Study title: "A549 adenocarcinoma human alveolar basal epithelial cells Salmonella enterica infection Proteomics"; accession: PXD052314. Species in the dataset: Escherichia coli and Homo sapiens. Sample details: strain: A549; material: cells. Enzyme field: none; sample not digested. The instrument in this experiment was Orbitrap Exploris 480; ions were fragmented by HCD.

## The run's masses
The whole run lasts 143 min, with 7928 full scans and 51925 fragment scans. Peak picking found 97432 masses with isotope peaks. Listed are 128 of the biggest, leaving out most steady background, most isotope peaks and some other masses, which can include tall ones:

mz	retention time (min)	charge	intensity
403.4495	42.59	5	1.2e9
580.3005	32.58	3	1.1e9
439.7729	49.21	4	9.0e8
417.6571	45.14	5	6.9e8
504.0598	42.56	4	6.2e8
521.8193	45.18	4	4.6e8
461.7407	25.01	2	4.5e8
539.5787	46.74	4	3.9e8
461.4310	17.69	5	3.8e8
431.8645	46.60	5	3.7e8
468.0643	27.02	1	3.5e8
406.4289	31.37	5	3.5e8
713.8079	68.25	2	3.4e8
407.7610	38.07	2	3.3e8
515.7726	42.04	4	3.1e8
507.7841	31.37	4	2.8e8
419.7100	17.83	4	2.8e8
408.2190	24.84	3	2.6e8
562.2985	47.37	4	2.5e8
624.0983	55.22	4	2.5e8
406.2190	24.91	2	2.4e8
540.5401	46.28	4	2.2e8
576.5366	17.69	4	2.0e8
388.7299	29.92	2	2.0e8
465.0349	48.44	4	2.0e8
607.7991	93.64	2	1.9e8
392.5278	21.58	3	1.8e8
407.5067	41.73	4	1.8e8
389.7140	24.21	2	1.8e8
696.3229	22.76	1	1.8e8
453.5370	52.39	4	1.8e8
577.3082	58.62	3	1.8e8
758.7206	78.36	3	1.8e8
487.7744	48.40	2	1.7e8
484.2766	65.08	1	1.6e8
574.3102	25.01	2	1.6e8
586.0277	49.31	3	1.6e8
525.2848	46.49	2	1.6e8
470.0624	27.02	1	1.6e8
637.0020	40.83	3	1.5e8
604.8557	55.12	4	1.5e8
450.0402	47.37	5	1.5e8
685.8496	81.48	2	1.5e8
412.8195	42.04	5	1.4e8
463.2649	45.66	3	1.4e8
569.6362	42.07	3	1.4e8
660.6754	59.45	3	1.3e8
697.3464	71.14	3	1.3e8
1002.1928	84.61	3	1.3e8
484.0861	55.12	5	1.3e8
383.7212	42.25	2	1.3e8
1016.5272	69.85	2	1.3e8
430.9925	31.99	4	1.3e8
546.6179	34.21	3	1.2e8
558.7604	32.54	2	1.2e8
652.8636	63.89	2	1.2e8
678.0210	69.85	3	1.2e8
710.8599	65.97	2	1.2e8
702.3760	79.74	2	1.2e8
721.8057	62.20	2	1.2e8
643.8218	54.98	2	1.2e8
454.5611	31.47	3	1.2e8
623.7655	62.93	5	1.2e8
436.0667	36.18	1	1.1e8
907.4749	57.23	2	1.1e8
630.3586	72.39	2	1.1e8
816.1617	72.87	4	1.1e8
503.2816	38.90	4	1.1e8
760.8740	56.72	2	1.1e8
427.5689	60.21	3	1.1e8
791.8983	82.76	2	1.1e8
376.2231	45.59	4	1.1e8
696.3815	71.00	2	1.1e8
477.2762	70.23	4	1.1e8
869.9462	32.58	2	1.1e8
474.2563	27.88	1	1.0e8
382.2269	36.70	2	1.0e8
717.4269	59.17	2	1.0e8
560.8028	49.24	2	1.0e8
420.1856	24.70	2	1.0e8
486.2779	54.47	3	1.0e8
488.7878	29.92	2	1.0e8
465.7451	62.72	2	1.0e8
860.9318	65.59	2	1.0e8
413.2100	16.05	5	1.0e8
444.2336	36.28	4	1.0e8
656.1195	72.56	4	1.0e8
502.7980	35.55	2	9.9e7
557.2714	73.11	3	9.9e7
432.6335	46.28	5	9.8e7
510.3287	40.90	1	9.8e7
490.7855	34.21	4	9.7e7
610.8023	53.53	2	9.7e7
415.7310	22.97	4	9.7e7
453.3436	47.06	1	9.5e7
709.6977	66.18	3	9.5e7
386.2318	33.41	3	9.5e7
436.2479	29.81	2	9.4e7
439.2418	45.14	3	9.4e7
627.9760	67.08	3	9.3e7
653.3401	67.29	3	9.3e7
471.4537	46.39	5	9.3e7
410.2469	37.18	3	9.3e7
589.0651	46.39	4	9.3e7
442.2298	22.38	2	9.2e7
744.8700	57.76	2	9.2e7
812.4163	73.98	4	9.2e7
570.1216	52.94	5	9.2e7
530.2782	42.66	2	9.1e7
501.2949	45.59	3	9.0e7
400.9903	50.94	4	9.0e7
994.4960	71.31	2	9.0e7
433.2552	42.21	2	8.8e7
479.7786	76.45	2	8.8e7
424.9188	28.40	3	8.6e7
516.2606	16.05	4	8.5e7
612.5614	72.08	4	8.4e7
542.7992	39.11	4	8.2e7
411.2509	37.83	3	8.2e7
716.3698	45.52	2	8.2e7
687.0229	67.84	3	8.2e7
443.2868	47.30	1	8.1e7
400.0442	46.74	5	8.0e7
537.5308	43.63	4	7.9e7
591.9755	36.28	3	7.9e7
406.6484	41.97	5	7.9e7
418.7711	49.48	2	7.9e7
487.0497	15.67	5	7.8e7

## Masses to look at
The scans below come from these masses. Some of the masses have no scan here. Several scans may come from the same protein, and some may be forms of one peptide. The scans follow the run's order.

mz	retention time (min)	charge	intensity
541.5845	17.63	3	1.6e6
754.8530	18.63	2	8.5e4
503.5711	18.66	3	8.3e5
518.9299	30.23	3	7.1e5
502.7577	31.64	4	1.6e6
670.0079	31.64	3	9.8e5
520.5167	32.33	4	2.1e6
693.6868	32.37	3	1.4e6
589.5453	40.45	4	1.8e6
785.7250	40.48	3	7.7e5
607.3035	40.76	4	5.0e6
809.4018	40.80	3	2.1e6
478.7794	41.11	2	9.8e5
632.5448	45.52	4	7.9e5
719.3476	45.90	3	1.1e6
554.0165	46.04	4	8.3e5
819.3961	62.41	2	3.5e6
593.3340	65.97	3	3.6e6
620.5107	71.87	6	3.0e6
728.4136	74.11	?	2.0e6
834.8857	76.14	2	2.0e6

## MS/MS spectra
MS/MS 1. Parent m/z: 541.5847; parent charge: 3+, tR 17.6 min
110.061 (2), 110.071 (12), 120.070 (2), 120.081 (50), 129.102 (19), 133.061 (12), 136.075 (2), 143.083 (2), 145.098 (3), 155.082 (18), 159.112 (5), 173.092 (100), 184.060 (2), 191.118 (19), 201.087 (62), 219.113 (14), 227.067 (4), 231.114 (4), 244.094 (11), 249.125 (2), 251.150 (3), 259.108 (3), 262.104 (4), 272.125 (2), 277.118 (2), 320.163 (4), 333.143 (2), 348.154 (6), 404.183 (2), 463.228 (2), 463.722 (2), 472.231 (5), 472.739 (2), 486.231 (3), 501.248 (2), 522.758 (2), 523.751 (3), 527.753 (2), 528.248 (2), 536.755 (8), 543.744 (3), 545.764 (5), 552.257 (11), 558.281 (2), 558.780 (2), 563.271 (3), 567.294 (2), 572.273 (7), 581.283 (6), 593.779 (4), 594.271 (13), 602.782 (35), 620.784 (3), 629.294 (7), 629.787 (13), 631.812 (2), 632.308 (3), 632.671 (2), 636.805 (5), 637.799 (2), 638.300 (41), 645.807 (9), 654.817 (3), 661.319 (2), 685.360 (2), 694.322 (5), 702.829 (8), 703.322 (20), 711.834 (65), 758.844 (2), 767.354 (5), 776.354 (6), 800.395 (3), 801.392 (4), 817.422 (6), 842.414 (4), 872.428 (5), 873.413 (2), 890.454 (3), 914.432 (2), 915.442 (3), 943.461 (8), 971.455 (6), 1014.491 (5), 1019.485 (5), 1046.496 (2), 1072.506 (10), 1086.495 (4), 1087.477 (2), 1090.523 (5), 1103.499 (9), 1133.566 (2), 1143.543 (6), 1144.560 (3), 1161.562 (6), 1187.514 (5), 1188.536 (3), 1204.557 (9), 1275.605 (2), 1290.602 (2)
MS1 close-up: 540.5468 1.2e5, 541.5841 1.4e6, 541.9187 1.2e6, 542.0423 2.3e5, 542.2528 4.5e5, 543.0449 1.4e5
Explained peaks: [(173.092, "a2"), (711.834, "y13^2+"), (201.087, "b2"), (120.081, "immonium F"), (638.300, "y12^2+"), (602.782, "y11^2+"), (703.322, "y13-NH3^2+"), (191.118, "int(FA-CO)"), (219.113, "int(FA)"), (594.271, "y11-NH3^2+"), (629.787, "y12-NH3^2+"), (133.061, "y1"), (552.257, "y10^2+"), (244.094, "y2-H2O"), (1072.506, "b10-H2O"), (645.807, "b12^2+"), (1204.557, "y11"), (1103.499, "y10"), (702.829, "y13-H2O^2+"), (536.755, "b10-H2O^2+"), (629.294, "y12-H2O^2+"), (776.354, "y14^2+"), (348.154, "b3"), (817.422, "y7"), (1187.514, "y11-NH3"), (545.764, "b10^2+"), (1090.523, "b10"), (636.805, "b12-H2O^2+"), (767.354, "y14-H2O^2+"), (262.104, "y2"), (593.779, "y11-H2O^2+"), (1086.495, "y10-NH3"), (320.163, "a3"), (523.751, "y9^2+"), (543.744, "y10-NH3^2+"), (259.108, "int(EF-H2O)"), (800.395, "y7-NH3"), (333.143, "y3"), (914.432, "y8-H2O"), (1046.496, "y9"), (249.125, "int(EF-CO)"), (1275.605, "y12"), (143.083, "int(AA)"), (1290.602, "b12"), (272.125, "int(EAA)"), (661.319, "y6"), (277.118, "int(EF)"), (404.183, "y4")]
Top candidate: AEFATGNDRKEAAEN (prob. 99%)

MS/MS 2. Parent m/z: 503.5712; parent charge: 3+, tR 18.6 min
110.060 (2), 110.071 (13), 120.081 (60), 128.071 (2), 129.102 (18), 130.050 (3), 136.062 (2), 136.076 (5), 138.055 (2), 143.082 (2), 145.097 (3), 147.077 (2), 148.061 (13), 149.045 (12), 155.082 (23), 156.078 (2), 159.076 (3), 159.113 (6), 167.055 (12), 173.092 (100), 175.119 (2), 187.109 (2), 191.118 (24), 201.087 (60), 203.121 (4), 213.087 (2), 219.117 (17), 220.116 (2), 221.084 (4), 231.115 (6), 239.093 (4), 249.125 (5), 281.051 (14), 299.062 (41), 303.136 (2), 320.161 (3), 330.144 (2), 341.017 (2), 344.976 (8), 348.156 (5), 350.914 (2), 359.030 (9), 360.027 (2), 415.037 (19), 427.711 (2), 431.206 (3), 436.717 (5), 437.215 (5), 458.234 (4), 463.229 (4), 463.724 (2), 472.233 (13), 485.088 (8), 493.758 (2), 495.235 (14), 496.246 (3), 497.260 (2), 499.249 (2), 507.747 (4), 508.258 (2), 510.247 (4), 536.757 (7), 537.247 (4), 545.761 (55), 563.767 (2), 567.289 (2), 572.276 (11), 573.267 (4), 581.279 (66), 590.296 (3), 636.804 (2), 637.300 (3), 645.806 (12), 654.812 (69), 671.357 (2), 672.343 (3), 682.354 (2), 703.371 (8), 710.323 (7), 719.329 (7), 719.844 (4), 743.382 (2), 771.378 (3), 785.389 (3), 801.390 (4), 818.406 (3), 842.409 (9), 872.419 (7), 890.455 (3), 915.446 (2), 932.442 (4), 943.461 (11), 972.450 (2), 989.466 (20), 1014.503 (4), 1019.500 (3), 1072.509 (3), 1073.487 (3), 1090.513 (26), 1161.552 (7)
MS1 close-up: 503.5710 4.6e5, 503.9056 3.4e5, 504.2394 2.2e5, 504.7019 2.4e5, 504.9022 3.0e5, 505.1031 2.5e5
Compared with scan 1, this peptide measures about 114.04 Da lighter. Shared peaks include that scan's b2, b3, b10^2+ and b12^2+. Moved by the same mass, divided by the ion's charge: scan 1's y2 to 148.061 (y1 here), y7 to 703.371 (y6 here), y9 to 932.442 (y8 here), y10 to 989.466 (y9 here), y10^2+ to 495.235 (y9^2+ here).
Explained peaks: [(173.092, "a2"), (654.812, "y12^2+"), (581.279, "y11^2+"), (120.081, "immonium F"), (201.087, "b2"), (545.761, "b10^2+"), (989.466, "y9"), (495.235, "y9^2+"), (148.061, "y1"), (645.806, "b12^2+"), (572.276, "y11-H2O^2+"), (703.371, "y6"), (536.757, "b10-H2O^2+"), (1161.552, "y11"), (710.323, "y13-H2O^2+"), (719.329, "y13^2+"), (348.156, "b3"), (932.442, "y8"), (537.247, "b10-NH3^2+"), (818.406, "y7"), (130.050, "y1-H2O"), (320.161, "a3"), (159.076, "int(TG)"), (1072.509, "b10-H2O"), (637.300, "b12-NH3^2+"), (143.082, "int(AA)"), (330.144, "b3-H2O"), (636.804, "b12-H2O^2+")]
Top candidate: AEFATGNDRKEAAE (prob. 99%)

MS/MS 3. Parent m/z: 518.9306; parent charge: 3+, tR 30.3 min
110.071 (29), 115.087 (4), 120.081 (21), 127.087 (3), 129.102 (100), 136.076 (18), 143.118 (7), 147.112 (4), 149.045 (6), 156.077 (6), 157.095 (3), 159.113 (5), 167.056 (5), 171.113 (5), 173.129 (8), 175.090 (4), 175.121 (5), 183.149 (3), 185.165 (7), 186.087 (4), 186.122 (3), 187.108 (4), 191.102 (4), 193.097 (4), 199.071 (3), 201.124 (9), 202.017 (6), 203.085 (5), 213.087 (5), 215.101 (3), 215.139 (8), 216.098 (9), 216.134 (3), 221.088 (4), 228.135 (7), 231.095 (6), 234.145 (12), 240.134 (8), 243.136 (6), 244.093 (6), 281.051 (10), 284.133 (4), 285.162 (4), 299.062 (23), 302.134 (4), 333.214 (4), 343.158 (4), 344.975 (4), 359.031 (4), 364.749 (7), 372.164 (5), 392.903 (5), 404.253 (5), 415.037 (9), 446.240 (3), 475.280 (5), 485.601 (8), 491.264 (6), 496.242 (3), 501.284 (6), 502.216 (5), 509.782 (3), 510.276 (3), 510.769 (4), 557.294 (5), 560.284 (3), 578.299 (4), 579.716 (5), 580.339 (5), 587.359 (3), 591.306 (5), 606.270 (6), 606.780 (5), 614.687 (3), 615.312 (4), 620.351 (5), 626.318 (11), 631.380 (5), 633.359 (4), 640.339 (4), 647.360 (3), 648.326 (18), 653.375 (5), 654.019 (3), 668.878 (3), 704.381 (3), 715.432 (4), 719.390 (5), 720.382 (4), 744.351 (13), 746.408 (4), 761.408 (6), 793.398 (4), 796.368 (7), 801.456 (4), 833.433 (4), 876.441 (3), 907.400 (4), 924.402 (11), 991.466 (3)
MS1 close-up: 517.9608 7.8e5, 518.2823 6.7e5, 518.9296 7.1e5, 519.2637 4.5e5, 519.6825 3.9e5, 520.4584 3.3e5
Explained peaks: [(120.081, "immonium F"), (234.145, "y2"), (924.402, "b9"), (491.264, "b4"), (631.380, "y6"), (404.253, "y4"), (333.214, "y3"), (746.408, "y7"), (578.299, "b5"), (833.433, "y8"), (560.284, "b5-H2O"), (216.134, "y2-H2O")]
Top candidate: KNTFSSGSDLNAVKS (prob. 90%)

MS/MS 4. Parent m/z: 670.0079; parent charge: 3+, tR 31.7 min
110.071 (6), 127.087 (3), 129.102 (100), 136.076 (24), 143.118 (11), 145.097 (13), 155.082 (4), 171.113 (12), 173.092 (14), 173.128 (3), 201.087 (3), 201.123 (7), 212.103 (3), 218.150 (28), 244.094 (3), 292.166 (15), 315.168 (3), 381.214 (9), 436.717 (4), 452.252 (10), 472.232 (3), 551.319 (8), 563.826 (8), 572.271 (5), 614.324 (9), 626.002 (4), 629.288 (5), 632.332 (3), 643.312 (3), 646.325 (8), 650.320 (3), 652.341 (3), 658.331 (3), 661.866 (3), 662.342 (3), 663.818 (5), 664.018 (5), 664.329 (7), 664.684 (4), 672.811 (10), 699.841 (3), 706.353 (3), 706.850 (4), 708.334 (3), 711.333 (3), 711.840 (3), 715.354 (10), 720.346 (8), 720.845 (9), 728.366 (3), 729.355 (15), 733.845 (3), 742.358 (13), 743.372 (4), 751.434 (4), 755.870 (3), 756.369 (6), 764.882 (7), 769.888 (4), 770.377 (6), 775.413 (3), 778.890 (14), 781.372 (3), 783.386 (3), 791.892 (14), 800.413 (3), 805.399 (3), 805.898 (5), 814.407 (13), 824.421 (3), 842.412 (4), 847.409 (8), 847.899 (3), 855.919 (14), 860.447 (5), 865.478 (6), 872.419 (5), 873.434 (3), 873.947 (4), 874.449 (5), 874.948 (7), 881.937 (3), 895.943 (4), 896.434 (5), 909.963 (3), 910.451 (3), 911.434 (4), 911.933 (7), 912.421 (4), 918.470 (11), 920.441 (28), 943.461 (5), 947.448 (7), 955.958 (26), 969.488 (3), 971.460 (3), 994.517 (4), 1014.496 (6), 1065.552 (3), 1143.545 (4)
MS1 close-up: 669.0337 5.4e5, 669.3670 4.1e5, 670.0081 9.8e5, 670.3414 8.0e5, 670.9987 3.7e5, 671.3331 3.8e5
Explained peaks: [(218.150, "y2"), (136.076, "immonium Y"), (292.166, "int(YK)"), (729.355, "b14^2+"), (173.092, "b2"), (778.890, "b15^2+"), (145.097, "a2"), (814.407, "b16^2+"), (171.113, "int(VA)"), (918.470, "y17^2+"), (143.118, "int(VA-CO)"), (672.811, "b13^2+"), (452.252, "y4"), (381.214, "y3"), (720.845, "b14-NH3^2+"), (551.319, "y5"), (720.346, "b14-H2O^2+"), (646.325, "y18^3+"), (201.123, "y2-NH3"), (664.329, "parent-NH3^3+"), (865.478, "y8"), (770.377, "b15-NH3^2+"), (1014.496, "b10"), (805.898, "b16-NH3^2+"), (663.818, "b13-H2O^2+"), (943.461, "b9"), (872.419, "b8"), (629.288, "b12^2+"), (572.271, "b11^2+"), (751.434, "y7"), (994.517, "y9"), (743.372, "b7"), (1143.545, "b11"), (436.717, "b8^2+"), (155.082, "b2-H2O"), (895.943, "b17^2+"), (769.888, "b15-H2O^2+"), (472.232, "b9^2+"), (824.421, "y15-NH3^2+"), (775.413, "y14^2+"), (201.087, "int(EA)"), (244.094, "int(EN)"), (1065.552, "y10"), (212.103, "b3-H2O"), (909.963, "y17-NH3^2+"), (805.399, "b16-H2O^2+"), (315.168, "int(NSL)")]
Top candidate: ATGNDRKEAAENSLVAYKA (prob. 99%)

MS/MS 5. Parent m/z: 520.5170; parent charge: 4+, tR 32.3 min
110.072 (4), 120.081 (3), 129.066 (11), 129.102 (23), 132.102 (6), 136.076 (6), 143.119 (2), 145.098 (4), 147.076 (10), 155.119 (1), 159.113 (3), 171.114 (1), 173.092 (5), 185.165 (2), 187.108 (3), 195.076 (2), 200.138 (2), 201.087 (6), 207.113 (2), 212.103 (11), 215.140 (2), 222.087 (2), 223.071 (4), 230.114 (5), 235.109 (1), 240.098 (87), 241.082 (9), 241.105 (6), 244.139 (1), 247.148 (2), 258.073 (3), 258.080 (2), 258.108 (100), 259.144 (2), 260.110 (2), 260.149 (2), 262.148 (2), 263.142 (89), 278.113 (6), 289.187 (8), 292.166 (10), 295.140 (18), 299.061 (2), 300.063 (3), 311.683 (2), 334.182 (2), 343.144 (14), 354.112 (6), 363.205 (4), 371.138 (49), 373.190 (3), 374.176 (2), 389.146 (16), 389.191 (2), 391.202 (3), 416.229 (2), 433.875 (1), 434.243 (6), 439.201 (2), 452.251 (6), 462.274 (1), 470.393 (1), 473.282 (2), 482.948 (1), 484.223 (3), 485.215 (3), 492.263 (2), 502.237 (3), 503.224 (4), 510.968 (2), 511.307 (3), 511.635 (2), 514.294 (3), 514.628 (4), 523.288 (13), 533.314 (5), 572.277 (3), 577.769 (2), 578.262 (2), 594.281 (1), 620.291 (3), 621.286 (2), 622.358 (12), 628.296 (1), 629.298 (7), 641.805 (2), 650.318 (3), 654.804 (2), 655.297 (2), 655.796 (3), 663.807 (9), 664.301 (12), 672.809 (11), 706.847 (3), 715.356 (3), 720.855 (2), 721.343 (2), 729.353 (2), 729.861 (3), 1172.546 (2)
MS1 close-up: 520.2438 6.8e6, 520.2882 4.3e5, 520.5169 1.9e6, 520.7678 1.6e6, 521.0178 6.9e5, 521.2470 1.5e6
Compared with scan 4, this peptide measures about 71.04 Da heavier. The peaks in common include scan 4's b2, b11^2+, b12^2+, b13^2+ and b14^2+. Shifted by that mass: that scan's y2 to 289.187 (y3 here), y3 to 452.251 (y4 here), y4 to 523.288 (y5 here), y5 to 622.358 (y6 here).
Explained peaks: [(523.288, "y5"), (622.358, "y6"), (664.301, "b13-NH3^2+"), (672.809, "b13^2+"), (212.103, "b3-H2O"), (663.807, "b13-H2O^2+"), (289.187, "y3"), (629.298, "b12^2+"), (452.251, "y4"), (434.243, "y4-H2O"), (136.076, "immonium Y"), (173.092, "b2"), (230.114, "b3"), (145.098, "y3^2+"), (620.291, "b12-H2O^2+"), (572.277, "b11^2+"), (729.861, "b14^2+ 13C"), (262.148, "y5^2+"), (311.683, "y6^2+"), (729.353, "b14^2+")]
Top candidate: ATGNDRKEAAENSLVAYKAA (prob. 90%)

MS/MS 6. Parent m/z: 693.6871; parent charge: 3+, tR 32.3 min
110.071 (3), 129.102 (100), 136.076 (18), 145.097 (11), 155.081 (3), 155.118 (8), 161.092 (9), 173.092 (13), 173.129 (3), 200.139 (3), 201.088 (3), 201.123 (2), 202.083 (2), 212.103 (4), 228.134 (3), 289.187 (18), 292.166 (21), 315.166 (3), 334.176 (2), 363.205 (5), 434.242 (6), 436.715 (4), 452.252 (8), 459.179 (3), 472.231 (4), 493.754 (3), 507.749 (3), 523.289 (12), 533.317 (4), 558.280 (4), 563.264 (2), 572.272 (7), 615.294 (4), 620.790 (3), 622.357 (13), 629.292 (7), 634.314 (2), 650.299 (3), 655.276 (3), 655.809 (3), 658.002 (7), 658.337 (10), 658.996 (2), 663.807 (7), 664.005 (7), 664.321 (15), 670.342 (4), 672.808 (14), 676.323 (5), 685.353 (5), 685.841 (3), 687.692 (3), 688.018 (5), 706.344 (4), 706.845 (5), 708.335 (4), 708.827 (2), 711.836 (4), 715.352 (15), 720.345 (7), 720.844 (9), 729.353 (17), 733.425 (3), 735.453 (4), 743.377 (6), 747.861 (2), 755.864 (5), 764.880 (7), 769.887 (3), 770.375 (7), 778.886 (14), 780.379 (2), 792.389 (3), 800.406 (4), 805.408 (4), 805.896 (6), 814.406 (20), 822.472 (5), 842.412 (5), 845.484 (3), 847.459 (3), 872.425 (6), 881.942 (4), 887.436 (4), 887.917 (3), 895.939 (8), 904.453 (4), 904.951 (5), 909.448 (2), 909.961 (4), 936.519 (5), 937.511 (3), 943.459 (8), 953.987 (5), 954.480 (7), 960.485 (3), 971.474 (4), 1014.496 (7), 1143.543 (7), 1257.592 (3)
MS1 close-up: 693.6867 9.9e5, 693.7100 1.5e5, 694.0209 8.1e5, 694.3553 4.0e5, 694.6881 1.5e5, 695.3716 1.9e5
The same neutral mass as scan 5, at another charge and at about the same time. The peaks in common include that scan's b12^2+, b13^2+, b14^2+, y3, y3^2+, y4, y5 and y6.
Explained peaks: [(292.166, "int(YK)"), (814.406, "b16^2+"), (289.187, "y3"), (136.076, "immonium Y"), (729.353, "b14^2+"), (672.808, "b13^2+"), (778.886, "b15^2+"), (173.092, "b2"), (622.357, "y6"), (523.289, "y5"), (145.097, "y3^2+"), (720.844, "b14-NH3^2+"), (161.092, "y2"), (895.939, "b17^2+"), (452.252, "y4"), (943.459, "b9"), (572.272, "b11^2+"), (1014.496, "b10"), (1143.543, "b11"), (720.345, "b14-H2O^2+"), (629.292, "b12^2+"), (663.807, "b13-H2O^2+"), (770.375, "b15-NH3^2+"), (805.896, "b16-NH3^2+"), (872.425, "b8"), (743.377, "b7"), (434.242, "y4-H2O"), (688.018, "parent-NH3^3+"), (953.987, "y18^2+"), (822.472, "y8"), (363.205, "int(AYK)"), (936.519, "y9"), (472.231, "b9^2+"), (805.408, "b16-H2O^2+"), (436.715, "b8^2+"), (212.103, "b3-H2O"), (687.692, "parent-H2O^3+"), (769.887, "b15-H2O^2+"), (315.166, "int(NSL)"), (507.749, "b10^2+"), (201.088, "int(EA)"), (459.179, "b5"), (1257.592, "b12"), (173.129, "int(SL-CO)"), (155.081, "b2-H2O"), (200.139, "int(KA)"), (201.123, "int(SL)"), (563.264, "b11-H2O^2+"), (202.083, "int(NS)"), (334.176, "int(VAY)")]
Top candidate: ATGNDRKEAAENSLVAYKAA (prob. 99%)

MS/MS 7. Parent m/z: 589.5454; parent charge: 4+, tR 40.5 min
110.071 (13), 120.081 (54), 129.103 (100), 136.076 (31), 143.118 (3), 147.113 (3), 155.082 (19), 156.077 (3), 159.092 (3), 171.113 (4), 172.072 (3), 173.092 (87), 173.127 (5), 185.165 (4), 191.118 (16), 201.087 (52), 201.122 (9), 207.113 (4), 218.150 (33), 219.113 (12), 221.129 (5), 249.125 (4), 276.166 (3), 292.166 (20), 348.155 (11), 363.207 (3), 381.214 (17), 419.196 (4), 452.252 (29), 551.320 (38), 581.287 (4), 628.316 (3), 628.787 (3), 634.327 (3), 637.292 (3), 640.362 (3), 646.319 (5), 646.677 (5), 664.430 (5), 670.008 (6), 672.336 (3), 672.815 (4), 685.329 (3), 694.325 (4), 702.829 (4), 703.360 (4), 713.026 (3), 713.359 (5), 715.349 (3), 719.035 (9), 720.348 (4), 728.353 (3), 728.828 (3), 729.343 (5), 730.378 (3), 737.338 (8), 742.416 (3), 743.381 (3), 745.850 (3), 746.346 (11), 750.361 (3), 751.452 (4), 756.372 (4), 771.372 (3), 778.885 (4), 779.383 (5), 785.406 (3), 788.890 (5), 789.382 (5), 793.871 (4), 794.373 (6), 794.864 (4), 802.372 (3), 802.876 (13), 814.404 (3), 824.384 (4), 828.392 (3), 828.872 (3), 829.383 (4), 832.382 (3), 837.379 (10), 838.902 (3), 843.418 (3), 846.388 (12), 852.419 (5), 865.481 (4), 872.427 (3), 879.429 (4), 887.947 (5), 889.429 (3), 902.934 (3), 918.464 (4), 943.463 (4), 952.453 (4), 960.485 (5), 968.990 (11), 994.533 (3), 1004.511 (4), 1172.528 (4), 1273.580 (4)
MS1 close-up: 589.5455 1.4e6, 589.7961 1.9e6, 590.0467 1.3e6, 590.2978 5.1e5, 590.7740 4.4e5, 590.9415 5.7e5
Relative to scan 4, this peptide measures about 347.15 Da heavier. Recurring here: that scan's y2, y3, y4, y5, y8, y9 and y17^2+. Moved by the same mass, divided by the ion's charge: scan 4's b11^2+ to 745.850 (b14^2+ here), b12^2+ to 802.876 (b15^2+ here), b13^2+ to 846.388 (b16^2+ here), b14^2+ to 902.934 (b17^2+ here), b15^2+ to 952.453 (b18^2+ here).
Explained peaks: [(173.092, "a2"), (120.081, "immonium F"), (201.087, "b2"), (551.320, "y5"), (218.150, "y2"), (136.076, "immonium Y"), (452.252, "y4"), (292.166, "int(YK)"), (381.214, "y3"), (191.118, "int(FA-CO)"), (802.876, "b15^2+"), (846.388, "b16^2+"), (219.113, "int(FA)"), (968.990, "y18^2+"), (348.155, "b3"), (837.379, "b16-H2O^2+"), (201.122, "y2-NH3"), (719.035, "y20^3+"), (737.338, "b14-NH3^2+"), (670.008, "y19^3+"), (794.373, "b15-H2O^2+ 13C"), (960.485, "y18-NH3^2+"), (1273.580, "b12-NH3"), (793.871, "b15-H2O^2+"), (672.815, "b13-NH3^2+"), (952.453, "b18^2+"), (171.113, "int(VA)"), (865.481, "y8"), (1004.511, "y19^2+"), (918.464, "y17^2+"), (419.196, "b4"), (943.463, "b18-H2O^2+"), (276.166, "y5^2+"), (902.934, "b17^2+"), (363.207, "y3-H2O"), (637.292, "b12-NH3^2+"), (172.072, "int(GN)"), (994.533, "y9"), (745.850, "b14^2+"), (143.118, "int(VA-CO)")]
Top candidate: AEFATGNDRKEAAENSLVAYKA (prob. 99%)

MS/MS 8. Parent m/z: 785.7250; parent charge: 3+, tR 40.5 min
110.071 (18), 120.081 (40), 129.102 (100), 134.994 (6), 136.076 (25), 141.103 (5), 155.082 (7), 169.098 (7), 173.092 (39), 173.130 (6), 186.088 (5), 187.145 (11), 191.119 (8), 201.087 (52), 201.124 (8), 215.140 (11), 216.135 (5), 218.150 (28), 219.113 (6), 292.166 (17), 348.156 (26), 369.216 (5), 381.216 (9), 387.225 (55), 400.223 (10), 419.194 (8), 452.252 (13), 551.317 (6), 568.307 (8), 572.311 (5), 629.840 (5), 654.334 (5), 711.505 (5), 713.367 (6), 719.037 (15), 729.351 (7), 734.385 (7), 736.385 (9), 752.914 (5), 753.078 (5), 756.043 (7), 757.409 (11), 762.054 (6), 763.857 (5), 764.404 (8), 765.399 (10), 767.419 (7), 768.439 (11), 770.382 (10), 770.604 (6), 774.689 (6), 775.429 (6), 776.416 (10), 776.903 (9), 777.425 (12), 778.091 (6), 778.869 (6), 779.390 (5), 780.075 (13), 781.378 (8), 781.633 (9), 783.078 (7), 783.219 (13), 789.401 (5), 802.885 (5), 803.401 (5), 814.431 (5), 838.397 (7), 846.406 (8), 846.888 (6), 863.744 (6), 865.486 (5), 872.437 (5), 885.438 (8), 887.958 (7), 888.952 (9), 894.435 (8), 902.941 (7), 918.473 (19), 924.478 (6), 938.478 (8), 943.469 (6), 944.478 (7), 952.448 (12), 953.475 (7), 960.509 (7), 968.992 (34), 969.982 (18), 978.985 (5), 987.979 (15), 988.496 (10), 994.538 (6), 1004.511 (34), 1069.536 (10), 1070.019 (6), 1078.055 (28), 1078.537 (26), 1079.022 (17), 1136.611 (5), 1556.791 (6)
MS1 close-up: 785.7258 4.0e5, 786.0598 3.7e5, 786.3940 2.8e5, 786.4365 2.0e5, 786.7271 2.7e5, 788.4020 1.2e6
Same neutral mass as scan 7, at another charge and at about the same time. The peaks in common include scan 7's y4, y5, y8, y9, y17^2+, y18^2+, y19^2+ and y20^3+.
Explained peaks: [(201.087, "b2"), (120.081, "immonium F"), (173.092, "a2"), (968.992, "y18^2+"), (1004.511, "y19^2+"), (1078.055, "y20^2+"), (218.150, "y2"), (348.156, "b3"), (136.076, "immonium Y"), (918.473, "y17^2+"), (987.979, "b19^2+"), (719.037, "y20^3+"), (452.252, "y4"), (952.448, "b18^2+"), (400.223, "int(KEAA)"), (1069.536, "y20-NH3^2+"), (381.216, "y3"), (419.194, "b4"), (201.124, "y2-NH3"), (902.941, "b17^2+"), (994.538, "y9"), (551.317, "y5"), (775.429, "y14^2+"), (943.469, "b18-H2O^2+"), (865.486, "y8"), (1136.611, "y11"), (978.985, "b19-H2O^2+")]
Top candidate: AEFATGNDRKEAAENSLVAYKA (prob. 99%)

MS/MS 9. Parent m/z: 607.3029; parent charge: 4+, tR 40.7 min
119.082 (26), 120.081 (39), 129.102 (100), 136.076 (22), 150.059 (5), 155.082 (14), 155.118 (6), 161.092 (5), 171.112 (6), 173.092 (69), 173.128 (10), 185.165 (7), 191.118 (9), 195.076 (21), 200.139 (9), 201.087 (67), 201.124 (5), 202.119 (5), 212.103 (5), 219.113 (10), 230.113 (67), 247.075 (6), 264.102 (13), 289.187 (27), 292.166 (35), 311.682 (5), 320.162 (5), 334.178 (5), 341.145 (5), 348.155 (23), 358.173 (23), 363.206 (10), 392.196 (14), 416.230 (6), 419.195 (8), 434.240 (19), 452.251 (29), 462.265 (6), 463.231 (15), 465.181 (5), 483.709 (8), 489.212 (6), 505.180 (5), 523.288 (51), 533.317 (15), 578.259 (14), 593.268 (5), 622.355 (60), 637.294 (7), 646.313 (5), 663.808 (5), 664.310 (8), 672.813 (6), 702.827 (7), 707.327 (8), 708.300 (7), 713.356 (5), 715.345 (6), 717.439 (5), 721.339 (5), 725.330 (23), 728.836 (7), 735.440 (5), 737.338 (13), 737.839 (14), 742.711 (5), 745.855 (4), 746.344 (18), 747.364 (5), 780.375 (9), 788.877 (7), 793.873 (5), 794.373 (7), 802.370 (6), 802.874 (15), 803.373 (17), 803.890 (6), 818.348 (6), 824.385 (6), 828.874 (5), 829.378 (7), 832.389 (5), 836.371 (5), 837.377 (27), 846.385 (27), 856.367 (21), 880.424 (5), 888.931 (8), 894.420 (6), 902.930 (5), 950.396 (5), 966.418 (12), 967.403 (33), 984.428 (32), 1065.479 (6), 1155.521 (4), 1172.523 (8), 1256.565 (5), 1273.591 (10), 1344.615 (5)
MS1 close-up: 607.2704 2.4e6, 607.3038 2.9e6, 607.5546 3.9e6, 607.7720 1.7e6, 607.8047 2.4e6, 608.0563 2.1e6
Against scan 8, the neutral mass is about 71.03 Da heavier. The peaks in common include scan 8's b2, b3, b4 and b17^2+. Moved by the same mass, divided by the ion's charge: scan 8's y2 to 289.187 (y3 here), y3 to 452.251 (y4 here), y4 to 523.288 (y5 here), y5 to 622.355 (y6 here), y20^3+ to 742.711 (y21^3+ here).
Explained peaks: [(173.092, "a2"), (201.087, "b2"), (622.355, "y6"), (523.288, "y5"), (120.081, "immonium F"), (452.251, "y4"), (837.377, "b16-H2O^2+"), (289.187, "y3"), (846.385, "b16^2+"), (348.155, "b3"), (136.076, "immonium Y"), (434.240, "y4-H2O"), (803.373, "b15^2+ 13C"), (802.874, "b15^2+"), (737.839, "b14-NH3^2+ 13C"), (737.338, "b14-NH3^2+"), (363.206, "int(AYK)"), (1273.591, "b12-NH3"), (419.195, "b4"), (637.294, "b12-NH3^2+"), (894.420, "b17-NH3^2+"), (672.813, "b13-NH3^2+"), (735.440, "y7"), (161.092, "y2"), (311.682, "y6^2+"), (334.178, "int(VAY)"), (1344.615, "b13-NH3"), (320.162, "a3"), (902.930, "b17^2+"), (742.711, "y21^3+"), (745.855, "b14^2+")]
Top candidate: AEFATGNDRKEAAENSLVAYKAA (prob. 99%)
Probably co-isolated: TQQMFDAKNM, charge 2, m/z 607.27; its peaks: y1 150.059, b2 230.113, y2 264.102, b3 358.173, y3 392.196, y4 463.231, b4 489.212, y5 578.259, y6 725.330, y7 856.367, y8 984.428

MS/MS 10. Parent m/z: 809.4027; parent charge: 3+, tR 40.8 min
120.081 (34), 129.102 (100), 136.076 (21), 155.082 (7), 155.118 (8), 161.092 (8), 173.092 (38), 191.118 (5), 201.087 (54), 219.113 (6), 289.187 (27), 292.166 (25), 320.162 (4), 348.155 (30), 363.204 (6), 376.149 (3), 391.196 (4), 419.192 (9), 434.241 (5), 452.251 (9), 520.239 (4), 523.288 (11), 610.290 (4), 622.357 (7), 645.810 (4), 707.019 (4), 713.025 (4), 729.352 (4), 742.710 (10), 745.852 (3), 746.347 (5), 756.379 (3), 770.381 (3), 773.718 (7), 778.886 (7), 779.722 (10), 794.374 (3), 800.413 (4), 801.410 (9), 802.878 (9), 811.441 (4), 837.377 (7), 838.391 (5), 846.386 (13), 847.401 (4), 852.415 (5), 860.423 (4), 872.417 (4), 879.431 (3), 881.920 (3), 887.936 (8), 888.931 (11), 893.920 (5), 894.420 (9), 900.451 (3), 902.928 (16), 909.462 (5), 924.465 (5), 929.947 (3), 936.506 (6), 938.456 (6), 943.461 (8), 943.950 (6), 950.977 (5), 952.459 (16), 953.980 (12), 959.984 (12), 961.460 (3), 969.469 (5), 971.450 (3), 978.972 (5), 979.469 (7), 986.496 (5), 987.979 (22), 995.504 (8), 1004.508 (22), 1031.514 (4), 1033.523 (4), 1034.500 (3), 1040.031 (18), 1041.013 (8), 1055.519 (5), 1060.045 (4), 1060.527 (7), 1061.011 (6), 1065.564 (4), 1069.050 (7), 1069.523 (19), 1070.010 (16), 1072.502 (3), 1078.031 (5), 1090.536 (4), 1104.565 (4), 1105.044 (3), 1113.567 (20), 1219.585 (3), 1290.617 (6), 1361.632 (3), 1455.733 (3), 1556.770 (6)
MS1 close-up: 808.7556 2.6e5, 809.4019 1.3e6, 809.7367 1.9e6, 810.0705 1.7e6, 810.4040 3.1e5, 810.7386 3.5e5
Same neutral mass as scan 9, in a different charge state and at about the same time. Recurring here: scan 9's b16^2+, b17^2+, y2, y3, y4, y5, y6 and y21^3+.
Explained peaks: [(201.087, "b2"), (173.092, "a2"), (120.081, "immonium F"), (348.155, "b3"), (289.187, "y3"), (292.166, "int(YK)"), (1004.508, "y19^2+"), (987.979, "b19^2+"), (136.076, "immonium Y"), (1113.567, "y21^2+"), (1069.523, "b20^2+"), (1040.031, "y20^2+"), (952.459, "b18^2+"), (902.928, "b17^2+"), (846.386, "b16^2+"), (953.980, "y18^2+"), (523.288, "y5"), (742.710, "y21^3+"), (802.878, "b15^2+"), (419.192, "b4"), (894.420, "b17-NH3^2+"), (452.251, "y4"), (943.461, "b18-H2O^2+"), (161.092, "y2"), (995.504, "y19-H2O^2+"), (622.357, "y6"), (979.469, "b19-NH3^2+"), (837.377, "b16-H2O^2+"), (943.950, "b18-NH3^2+"), (1061.011, "b20-NH3^2+"), (1290.617, "b12"), (363.204, "int(AYK)"), (219.113, "int(FA)"), (936.506, "y9"), (893.920, "b17-H2O^2+"), (191.118, "int(FA-CO)"), (978.972, "b19-H2O^2+"), (746.347, "b14^2+ 13C"), (434.241, "y4-H2O"), (1090.536, "b10"), (391.196, "a4"), (610.290, "b11^2+"), (320.162, "a3"), (645.810, "b12^2+"), (520.239, "b5"), (1104.565, "y21-H2O^2+"), (1065.564, "y10"), (1031.514, "y20-NH3^2+"), (745.852, "b14^2+"), (1361.632, "b13"), (1219.585, "b11"), (1072.502, "b10-H2O"), (1105.044, "y21-NH3^2+")]
Top candidate: AEFATGNDRKEAAENSLVAYKAA (prob. 99%)

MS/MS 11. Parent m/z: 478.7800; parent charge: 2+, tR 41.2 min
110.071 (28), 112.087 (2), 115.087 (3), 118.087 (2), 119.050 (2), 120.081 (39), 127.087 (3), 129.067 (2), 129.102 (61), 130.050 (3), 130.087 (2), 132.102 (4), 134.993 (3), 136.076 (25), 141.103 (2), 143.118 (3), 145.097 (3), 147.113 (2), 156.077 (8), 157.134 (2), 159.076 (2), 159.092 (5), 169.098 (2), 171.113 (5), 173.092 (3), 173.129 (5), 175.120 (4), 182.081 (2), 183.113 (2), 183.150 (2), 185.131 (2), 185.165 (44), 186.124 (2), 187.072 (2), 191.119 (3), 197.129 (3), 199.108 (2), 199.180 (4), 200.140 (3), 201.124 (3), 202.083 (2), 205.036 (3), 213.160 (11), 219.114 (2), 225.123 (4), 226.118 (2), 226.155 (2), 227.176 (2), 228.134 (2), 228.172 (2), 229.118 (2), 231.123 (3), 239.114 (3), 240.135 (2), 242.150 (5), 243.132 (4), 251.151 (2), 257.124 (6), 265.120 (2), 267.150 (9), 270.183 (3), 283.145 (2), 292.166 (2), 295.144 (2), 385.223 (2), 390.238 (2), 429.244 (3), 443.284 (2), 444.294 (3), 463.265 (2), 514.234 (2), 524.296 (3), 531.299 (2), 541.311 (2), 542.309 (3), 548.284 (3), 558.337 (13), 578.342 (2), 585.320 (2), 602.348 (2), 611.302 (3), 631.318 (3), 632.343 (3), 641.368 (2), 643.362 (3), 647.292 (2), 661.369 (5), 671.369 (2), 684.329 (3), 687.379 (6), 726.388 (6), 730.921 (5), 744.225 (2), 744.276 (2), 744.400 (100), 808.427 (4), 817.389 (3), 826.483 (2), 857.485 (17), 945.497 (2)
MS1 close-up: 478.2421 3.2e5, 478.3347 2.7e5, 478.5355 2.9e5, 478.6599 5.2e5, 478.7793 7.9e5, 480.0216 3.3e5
Explained peaks: [(744.400, "y7"), (185.165, "a2"), (857.485, "y8"), (558.337, "y5"), (213.160, "b2"), (687.379, "y6"), (726.388, "b7"), (132.102, "y1"), (808.427, "b8-NH3"), (444.294, "y4"), (429.244, "y8^2+"), (270.183, "b3"), (112.087, "immonium R-NH3"), (541.311, "y5-NH3")]
Top candidate: VLGENGRVL (prob. 98%)

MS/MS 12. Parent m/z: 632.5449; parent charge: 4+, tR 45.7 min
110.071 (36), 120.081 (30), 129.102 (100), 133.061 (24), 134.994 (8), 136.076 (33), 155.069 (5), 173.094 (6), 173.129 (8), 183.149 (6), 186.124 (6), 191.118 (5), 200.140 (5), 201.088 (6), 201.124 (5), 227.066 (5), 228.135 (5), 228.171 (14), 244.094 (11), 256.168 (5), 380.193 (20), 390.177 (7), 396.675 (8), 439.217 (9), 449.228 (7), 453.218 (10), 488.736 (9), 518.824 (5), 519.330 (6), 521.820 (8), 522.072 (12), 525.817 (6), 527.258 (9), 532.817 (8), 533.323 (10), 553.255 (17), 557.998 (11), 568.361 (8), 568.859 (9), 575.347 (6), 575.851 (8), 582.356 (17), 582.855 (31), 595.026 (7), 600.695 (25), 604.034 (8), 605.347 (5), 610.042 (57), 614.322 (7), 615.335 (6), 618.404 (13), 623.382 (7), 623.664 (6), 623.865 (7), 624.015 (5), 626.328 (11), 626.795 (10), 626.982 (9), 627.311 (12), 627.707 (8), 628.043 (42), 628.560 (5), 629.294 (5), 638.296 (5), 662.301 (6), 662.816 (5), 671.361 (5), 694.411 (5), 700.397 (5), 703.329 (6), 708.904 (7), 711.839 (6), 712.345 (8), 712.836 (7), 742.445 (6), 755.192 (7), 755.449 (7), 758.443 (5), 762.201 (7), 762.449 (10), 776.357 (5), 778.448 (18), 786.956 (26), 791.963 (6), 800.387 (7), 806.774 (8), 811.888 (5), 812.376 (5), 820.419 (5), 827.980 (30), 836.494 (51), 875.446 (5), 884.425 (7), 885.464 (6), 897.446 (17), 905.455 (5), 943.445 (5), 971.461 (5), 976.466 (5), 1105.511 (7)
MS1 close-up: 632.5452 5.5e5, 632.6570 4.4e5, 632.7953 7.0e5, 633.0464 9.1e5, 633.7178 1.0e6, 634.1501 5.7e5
Compared with scan 1, the neutral mass is about 904.42 Da heavier. Shared peaks include that scan's y1, y12^2+, y13^2+ and y14^2+. Shifted by that mass: scan 1's b2 to 1105.511 (b9 here).
Explained peaks: [(628.043, "parent-H2O^4+"), (110.071, "immonium H"), (136.076, "immonium Y"), (120.081, "immonium F"), (133.061, "y1"), (553.255, "b9^2+"), (244.094, "y2-H2O"), (453.218, "b7^2+"), (626.795, "b10^2+"), (488.736, "b8^2+"), (396.675, "b6^2+"), (712.345, "y13^2+ 13C"), (1105.511, "b9"), (800.387, "y7-NH3"), (712.836, "b12^2+"), (711.839, "y13^2+"), (703.329, "y13-NH3^2+"), (629.294, "y12-H2O^2+"), (976.466, "b8"), (776.357, "y14^2+"), (638.296, "y12^2+")]
Top candidate: GDYHRYLAEFATGNDRKEAAEN (prob. 90%)

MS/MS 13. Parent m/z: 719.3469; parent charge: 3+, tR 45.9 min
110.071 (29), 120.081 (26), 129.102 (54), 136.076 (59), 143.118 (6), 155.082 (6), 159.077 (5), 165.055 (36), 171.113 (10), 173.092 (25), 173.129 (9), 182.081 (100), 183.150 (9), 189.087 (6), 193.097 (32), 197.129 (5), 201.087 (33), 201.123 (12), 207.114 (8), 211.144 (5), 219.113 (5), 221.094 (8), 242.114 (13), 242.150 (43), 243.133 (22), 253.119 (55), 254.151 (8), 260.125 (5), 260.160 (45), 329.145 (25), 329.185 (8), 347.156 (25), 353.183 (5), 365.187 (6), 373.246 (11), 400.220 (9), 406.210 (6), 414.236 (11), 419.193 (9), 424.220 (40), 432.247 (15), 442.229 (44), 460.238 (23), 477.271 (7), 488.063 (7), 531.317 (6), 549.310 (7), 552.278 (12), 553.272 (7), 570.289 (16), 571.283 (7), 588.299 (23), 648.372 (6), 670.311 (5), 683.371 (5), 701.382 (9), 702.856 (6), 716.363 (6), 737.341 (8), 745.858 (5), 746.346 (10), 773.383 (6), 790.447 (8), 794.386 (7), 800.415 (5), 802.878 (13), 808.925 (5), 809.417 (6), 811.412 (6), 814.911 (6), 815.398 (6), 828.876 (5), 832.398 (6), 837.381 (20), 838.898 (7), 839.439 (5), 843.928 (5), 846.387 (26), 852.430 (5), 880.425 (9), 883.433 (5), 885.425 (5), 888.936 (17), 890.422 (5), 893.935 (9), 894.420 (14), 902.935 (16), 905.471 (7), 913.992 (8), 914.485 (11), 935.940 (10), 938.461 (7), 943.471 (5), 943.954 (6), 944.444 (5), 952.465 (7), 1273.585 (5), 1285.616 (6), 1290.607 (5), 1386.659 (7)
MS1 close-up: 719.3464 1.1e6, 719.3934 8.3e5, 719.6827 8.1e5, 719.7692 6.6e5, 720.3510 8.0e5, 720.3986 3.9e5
Relative to scan 7, the neutral mass is about 199.13 Da lighter. Shared peaks include scan 7's b2, b4, b15^2+, b16^2+, b17^2+ and b18^2+. Shifted by that mass: that scan's y3 to 182.081 (y1 here), y4 to 253.119 (y2 here).
Explained peaks: [(182.081, "y1"), (136.076, "immonium Y"), (253.119, "y2"), (201.087, "b2"), (120.081, "immonium F"), (846.387, "b16^2+"), (173.092, "a2"), (837.381, "b16-H2O^2+"), (902.935, "b17^2+"), (894.420, "b17-NH3^2+"), (802.878, "b15^2+"), (414.236, "int(NSLV)"), (400.220, "int(KEAA)"), (419.193, "b4"), (329.185, "int(KEA)"), (737.341, "b14-NH3^2+"), (952.465, "b18^2+"), (943.954, "b18-NH3^2+"), (1273.585, "b12-NH3"), (1290.607, "b12")]
Top candidate: AEFATGNDRKEAAENSLVAY (prob. 90%)

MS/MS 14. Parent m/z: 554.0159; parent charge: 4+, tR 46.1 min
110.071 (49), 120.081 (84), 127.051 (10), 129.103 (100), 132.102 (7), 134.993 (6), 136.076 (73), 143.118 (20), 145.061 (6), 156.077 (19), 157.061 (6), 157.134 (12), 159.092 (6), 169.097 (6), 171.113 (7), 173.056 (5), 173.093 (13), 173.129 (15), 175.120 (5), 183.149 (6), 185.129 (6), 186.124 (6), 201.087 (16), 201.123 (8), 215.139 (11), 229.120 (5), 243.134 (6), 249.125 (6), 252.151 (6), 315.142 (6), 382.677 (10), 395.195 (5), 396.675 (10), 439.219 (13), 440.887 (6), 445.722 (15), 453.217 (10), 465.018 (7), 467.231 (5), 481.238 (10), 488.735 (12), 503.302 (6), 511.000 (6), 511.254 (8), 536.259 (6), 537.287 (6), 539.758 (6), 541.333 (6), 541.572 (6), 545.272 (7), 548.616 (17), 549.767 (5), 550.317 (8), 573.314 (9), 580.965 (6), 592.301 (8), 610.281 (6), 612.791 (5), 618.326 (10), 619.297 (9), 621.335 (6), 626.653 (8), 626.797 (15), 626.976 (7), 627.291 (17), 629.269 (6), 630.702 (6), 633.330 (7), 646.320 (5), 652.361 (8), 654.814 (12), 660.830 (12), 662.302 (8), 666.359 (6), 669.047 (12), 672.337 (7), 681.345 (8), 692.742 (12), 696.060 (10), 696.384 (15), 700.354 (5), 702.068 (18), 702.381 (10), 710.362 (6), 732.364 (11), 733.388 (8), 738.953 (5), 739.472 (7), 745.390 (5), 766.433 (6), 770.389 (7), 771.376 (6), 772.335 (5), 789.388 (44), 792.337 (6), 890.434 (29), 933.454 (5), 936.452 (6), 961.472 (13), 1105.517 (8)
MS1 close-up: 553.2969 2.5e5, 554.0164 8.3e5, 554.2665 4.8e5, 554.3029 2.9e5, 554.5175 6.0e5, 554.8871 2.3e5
Relative to scan 12, this peptide measures about 314.12 Da lighter. Recurring here: scan 12's b6^2+, b7^2+, b8^2+, b9 and b10^2+. Shifted by that mass, divided by the ion's charge: scan 12's y12^2+ to 481.238 (y9^2+ here), y14^2+ to 619.297 (y11^2+ here).
Explained peaks: [(120.081, "immonium F"), (136.076, "immonium Y"), (110.071, "immonium H"), (789.388, "y7"), (890.434, "y8"), (201.087, "y2-H2O"), (626.797, "b10^2+"), (445.722, "y8^2+"), (173.093, "int(AT)"), (961.472, "y9"), (654.814, "y12^2+"), (157.134, "int(LA-CO)"), (488.735, "b8^2+"), (732.364, "y6"), (453.217, "b7^2+"), (481.238, "y9^2+"), (396.675, "b6^2+"), (618.326, "y5"), (619.297, "y11^2+"), (1105.517, "b9"), (626.653, "y16^3+"), (662.302, "b11^2+"), (511.254, "y17^4+ 13C"), (610.281, "y11-H2O^2+"), (511.000, "y17^4+"), (503.302, "y4"), (315.142, "b5^2+"), (252.151, "y4^2+"), (145.061, "a2"), (185.129, "int(LA)"), (792.337, "b6"), (580.965, "y15^3+"), (539.758, "y18^4+"), (771.376, "y7-H2O"), (395.195, "y7^2+"), (173.056, "b2"), (549.767, "parent-NH3^4+")]
Top candidate: GDYHRYLAEFATGNDRKEA (prob. 99%)

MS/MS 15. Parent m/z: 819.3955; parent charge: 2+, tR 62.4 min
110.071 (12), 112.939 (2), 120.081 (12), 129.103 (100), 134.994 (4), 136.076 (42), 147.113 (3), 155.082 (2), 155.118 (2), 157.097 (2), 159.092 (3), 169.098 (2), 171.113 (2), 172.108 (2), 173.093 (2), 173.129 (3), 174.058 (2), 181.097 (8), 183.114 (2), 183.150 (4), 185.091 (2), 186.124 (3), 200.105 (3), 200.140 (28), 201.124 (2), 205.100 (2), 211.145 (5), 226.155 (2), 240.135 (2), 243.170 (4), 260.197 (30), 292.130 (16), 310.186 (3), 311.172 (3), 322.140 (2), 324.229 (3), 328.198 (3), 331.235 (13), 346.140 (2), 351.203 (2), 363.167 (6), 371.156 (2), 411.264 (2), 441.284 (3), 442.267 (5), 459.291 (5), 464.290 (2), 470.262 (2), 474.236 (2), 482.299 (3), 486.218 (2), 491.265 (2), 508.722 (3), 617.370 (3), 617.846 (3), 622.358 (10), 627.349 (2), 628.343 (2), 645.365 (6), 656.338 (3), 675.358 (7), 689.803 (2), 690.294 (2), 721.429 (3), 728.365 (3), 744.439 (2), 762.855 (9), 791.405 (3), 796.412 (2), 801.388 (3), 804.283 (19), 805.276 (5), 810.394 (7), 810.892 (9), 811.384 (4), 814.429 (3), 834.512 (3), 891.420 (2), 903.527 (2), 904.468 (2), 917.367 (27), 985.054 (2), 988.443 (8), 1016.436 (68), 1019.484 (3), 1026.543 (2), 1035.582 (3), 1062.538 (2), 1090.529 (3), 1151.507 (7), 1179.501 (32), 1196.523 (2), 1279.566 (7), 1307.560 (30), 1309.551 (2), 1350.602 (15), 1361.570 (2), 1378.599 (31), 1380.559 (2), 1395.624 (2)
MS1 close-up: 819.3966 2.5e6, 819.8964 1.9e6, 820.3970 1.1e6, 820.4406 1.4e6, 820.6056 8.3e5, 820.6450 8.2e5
Explained peaks: [(1016.436, "b8"), (136.076, "immonium Y"), (1179.501, "b9"), (1378.599, "b11"), (1307.560, "b10"), (260.197, "y2"), (200.140, "int(AK)"), (917.367, "b7"), (804.283, "b6"), (292.130, "int(YQ)"), (1350.602, "a11"), (331.235, "y3"), (622.358, "y5"), (810.892, "parent-NH3^2+"), (988.443, "a8"), (810.394, "parent-H2O^2+"), (675.358, "y11^2+"), (1279.566, "a10"), (1151.507, "a9"), (363.167, "int(YQA)"), (459.291, "y4"), (442.267, "y4-NH3"), (243.170, "y2-NH3"), (617.846, "y10^2+"), (200.105, "int(QA)"), (441.284, "y4-H2O"), (328.198, "int(QAK)"), (834.512, "y7"), (721.429, "y6"), (508.722, "b8^2+"), (1361.570, "b11-NH3"), (689.803, "b11^2+"), (491.265, "int(YQAK)"), (174.058, "b1"), (172.108, "int(QA-CO)")]
Top candidate: [Acetyl]-MDDREDLVYQAKL (prob. 99%)

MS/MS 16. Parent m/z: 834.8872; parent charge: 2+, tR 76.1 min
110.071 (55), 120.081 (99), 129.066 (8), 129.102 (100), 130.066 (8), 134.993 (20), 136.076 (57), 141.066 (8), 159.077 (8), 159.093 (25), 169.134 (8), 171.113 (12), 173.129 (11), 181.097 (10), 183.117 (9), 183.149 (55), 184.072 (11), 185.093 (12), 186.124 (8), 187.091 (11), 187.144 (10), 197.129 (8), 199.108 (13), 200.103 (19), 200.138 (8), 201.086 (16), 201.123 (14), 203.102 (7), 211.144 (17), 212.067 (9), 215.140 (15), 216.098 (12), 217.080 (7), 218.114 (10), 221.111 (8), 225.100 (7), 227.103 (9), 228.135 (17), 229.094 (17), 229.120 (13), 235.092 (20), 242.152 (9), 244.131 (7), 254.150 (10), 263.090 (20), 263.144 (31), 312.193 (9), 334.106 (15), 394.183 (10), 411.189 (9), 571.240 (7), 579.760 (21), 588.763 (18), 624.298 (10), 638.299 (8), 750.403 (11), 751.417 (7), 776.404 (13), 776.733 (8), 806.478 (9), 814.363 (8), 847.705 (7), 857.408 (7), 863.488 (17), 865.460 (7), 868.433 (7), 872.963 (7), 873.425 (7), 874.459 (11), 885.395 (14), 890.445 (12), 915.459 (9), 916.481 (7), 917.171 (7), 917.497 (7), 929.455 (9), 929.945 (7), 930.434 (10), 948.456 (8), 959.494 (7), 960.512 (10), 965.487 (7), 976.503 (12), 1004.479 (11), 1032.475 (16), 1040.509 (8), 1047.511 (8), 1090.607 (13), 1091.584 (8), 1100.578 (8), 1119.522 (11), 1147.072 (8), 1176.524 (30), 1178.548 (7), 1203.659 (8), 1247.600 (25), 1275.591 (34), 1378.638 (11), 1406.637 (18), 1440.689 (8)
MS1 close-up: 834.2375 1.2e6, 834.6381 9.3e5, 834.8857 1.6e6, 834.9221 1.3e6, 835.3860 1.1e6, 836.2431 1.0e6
Explained peaks: [(120.081, "immonium F"), (1275.591, "b12"), (263.144, "y2"), (1176.524, "b11"), (1247.600, "a12"), (579.760, "b11-H2O^2+"), (588.763, "b11^2+"), (1406.637, "b13"), (229.094, "b2"), (1032.475, "b9"), (885.395, "b8"), (1378.638, "a13"), (1004.479, "a9"), (1119.522, "b10"), (394.183, "y3"), (212.067, "b2-NH3"), (1440.689, "y13"), (638.299, "b12^2+"), (814.363, "b7"), (857.408, "a8"), (244.131, "int(SGV)")]
Top candidate: NNPSRMNAFSGVMML (prob. 99%)

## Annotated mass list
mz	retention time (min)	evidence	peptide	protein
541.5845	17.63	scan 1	AEFATGNDRKEAAEN	YWHAE
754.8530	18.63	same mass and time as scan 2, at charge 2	AEFATGNDRKEAAE	YWHAE
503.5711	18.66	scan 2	AEFATGNDRKEAAE	YWHAE
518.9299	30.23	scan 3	KNTFSSGSDLNAVKS	ECHDC1
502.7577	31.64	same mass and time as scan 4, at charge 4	ATGNDRKEAAENSLVAYKA	YWHAE
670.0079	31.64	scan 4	ATGNDRKEAAENSLVAYKA	YWHAE
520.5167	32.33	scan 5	ATGNDRKEAAENSLVAYKAA	YWHAE
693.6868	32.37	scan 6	ATGNDRKEAAENSLVAYKAA	YWHAE
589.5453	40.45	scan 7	AEFATGNDRKEAAENSLVAYKA	YWHAE
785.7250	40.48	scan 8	AEFATGNDRKEAAENSLVAYKA	YWHAE
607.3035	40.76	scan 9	AEFATGNDRKEAAENSLVAYKAA	YWHAE
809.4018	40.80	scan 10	AEFATGNDRKEAAENSLVAYKAA	YWHAE
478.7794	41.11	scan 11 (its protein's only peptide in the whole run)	VLGENGRVL	RALY (rests on one peptide)
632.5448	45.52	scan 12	GDYHRYLAEFATGNDRKEAAEN	YWHAE
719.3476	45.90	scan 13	AEFATGNDRKEAAENSLVAY	YWHAE
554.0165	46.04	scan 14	GDYHRYLAEFATGNDRKEA	YWHAE
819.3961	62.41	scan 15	[Acetyl]-MDDREDLVYQAKL	YWHAE
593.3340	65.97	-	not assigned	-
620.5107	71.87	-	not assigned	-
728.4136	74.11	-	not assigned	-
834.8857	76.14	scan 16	NNPSRMNAFSGVMML	ECHDC1

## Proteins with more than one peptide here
- Scans 1, 2, 4, 5, 6, 7, 8, 9, 10, 12, 13, 14 and 15: 10 peptides of 14-3-3 protein epsilon (YWHAE, P62258). These scans cover residues 1-13 and 126-155 of its 255 residues.
- Scans 3 and 16: 2 peptides of Ethylmalonyl-CoA decarboxylase (ECHDC1, Q9NTX5). These scans cover residues 70-84 and 108-122 of its 307 residues.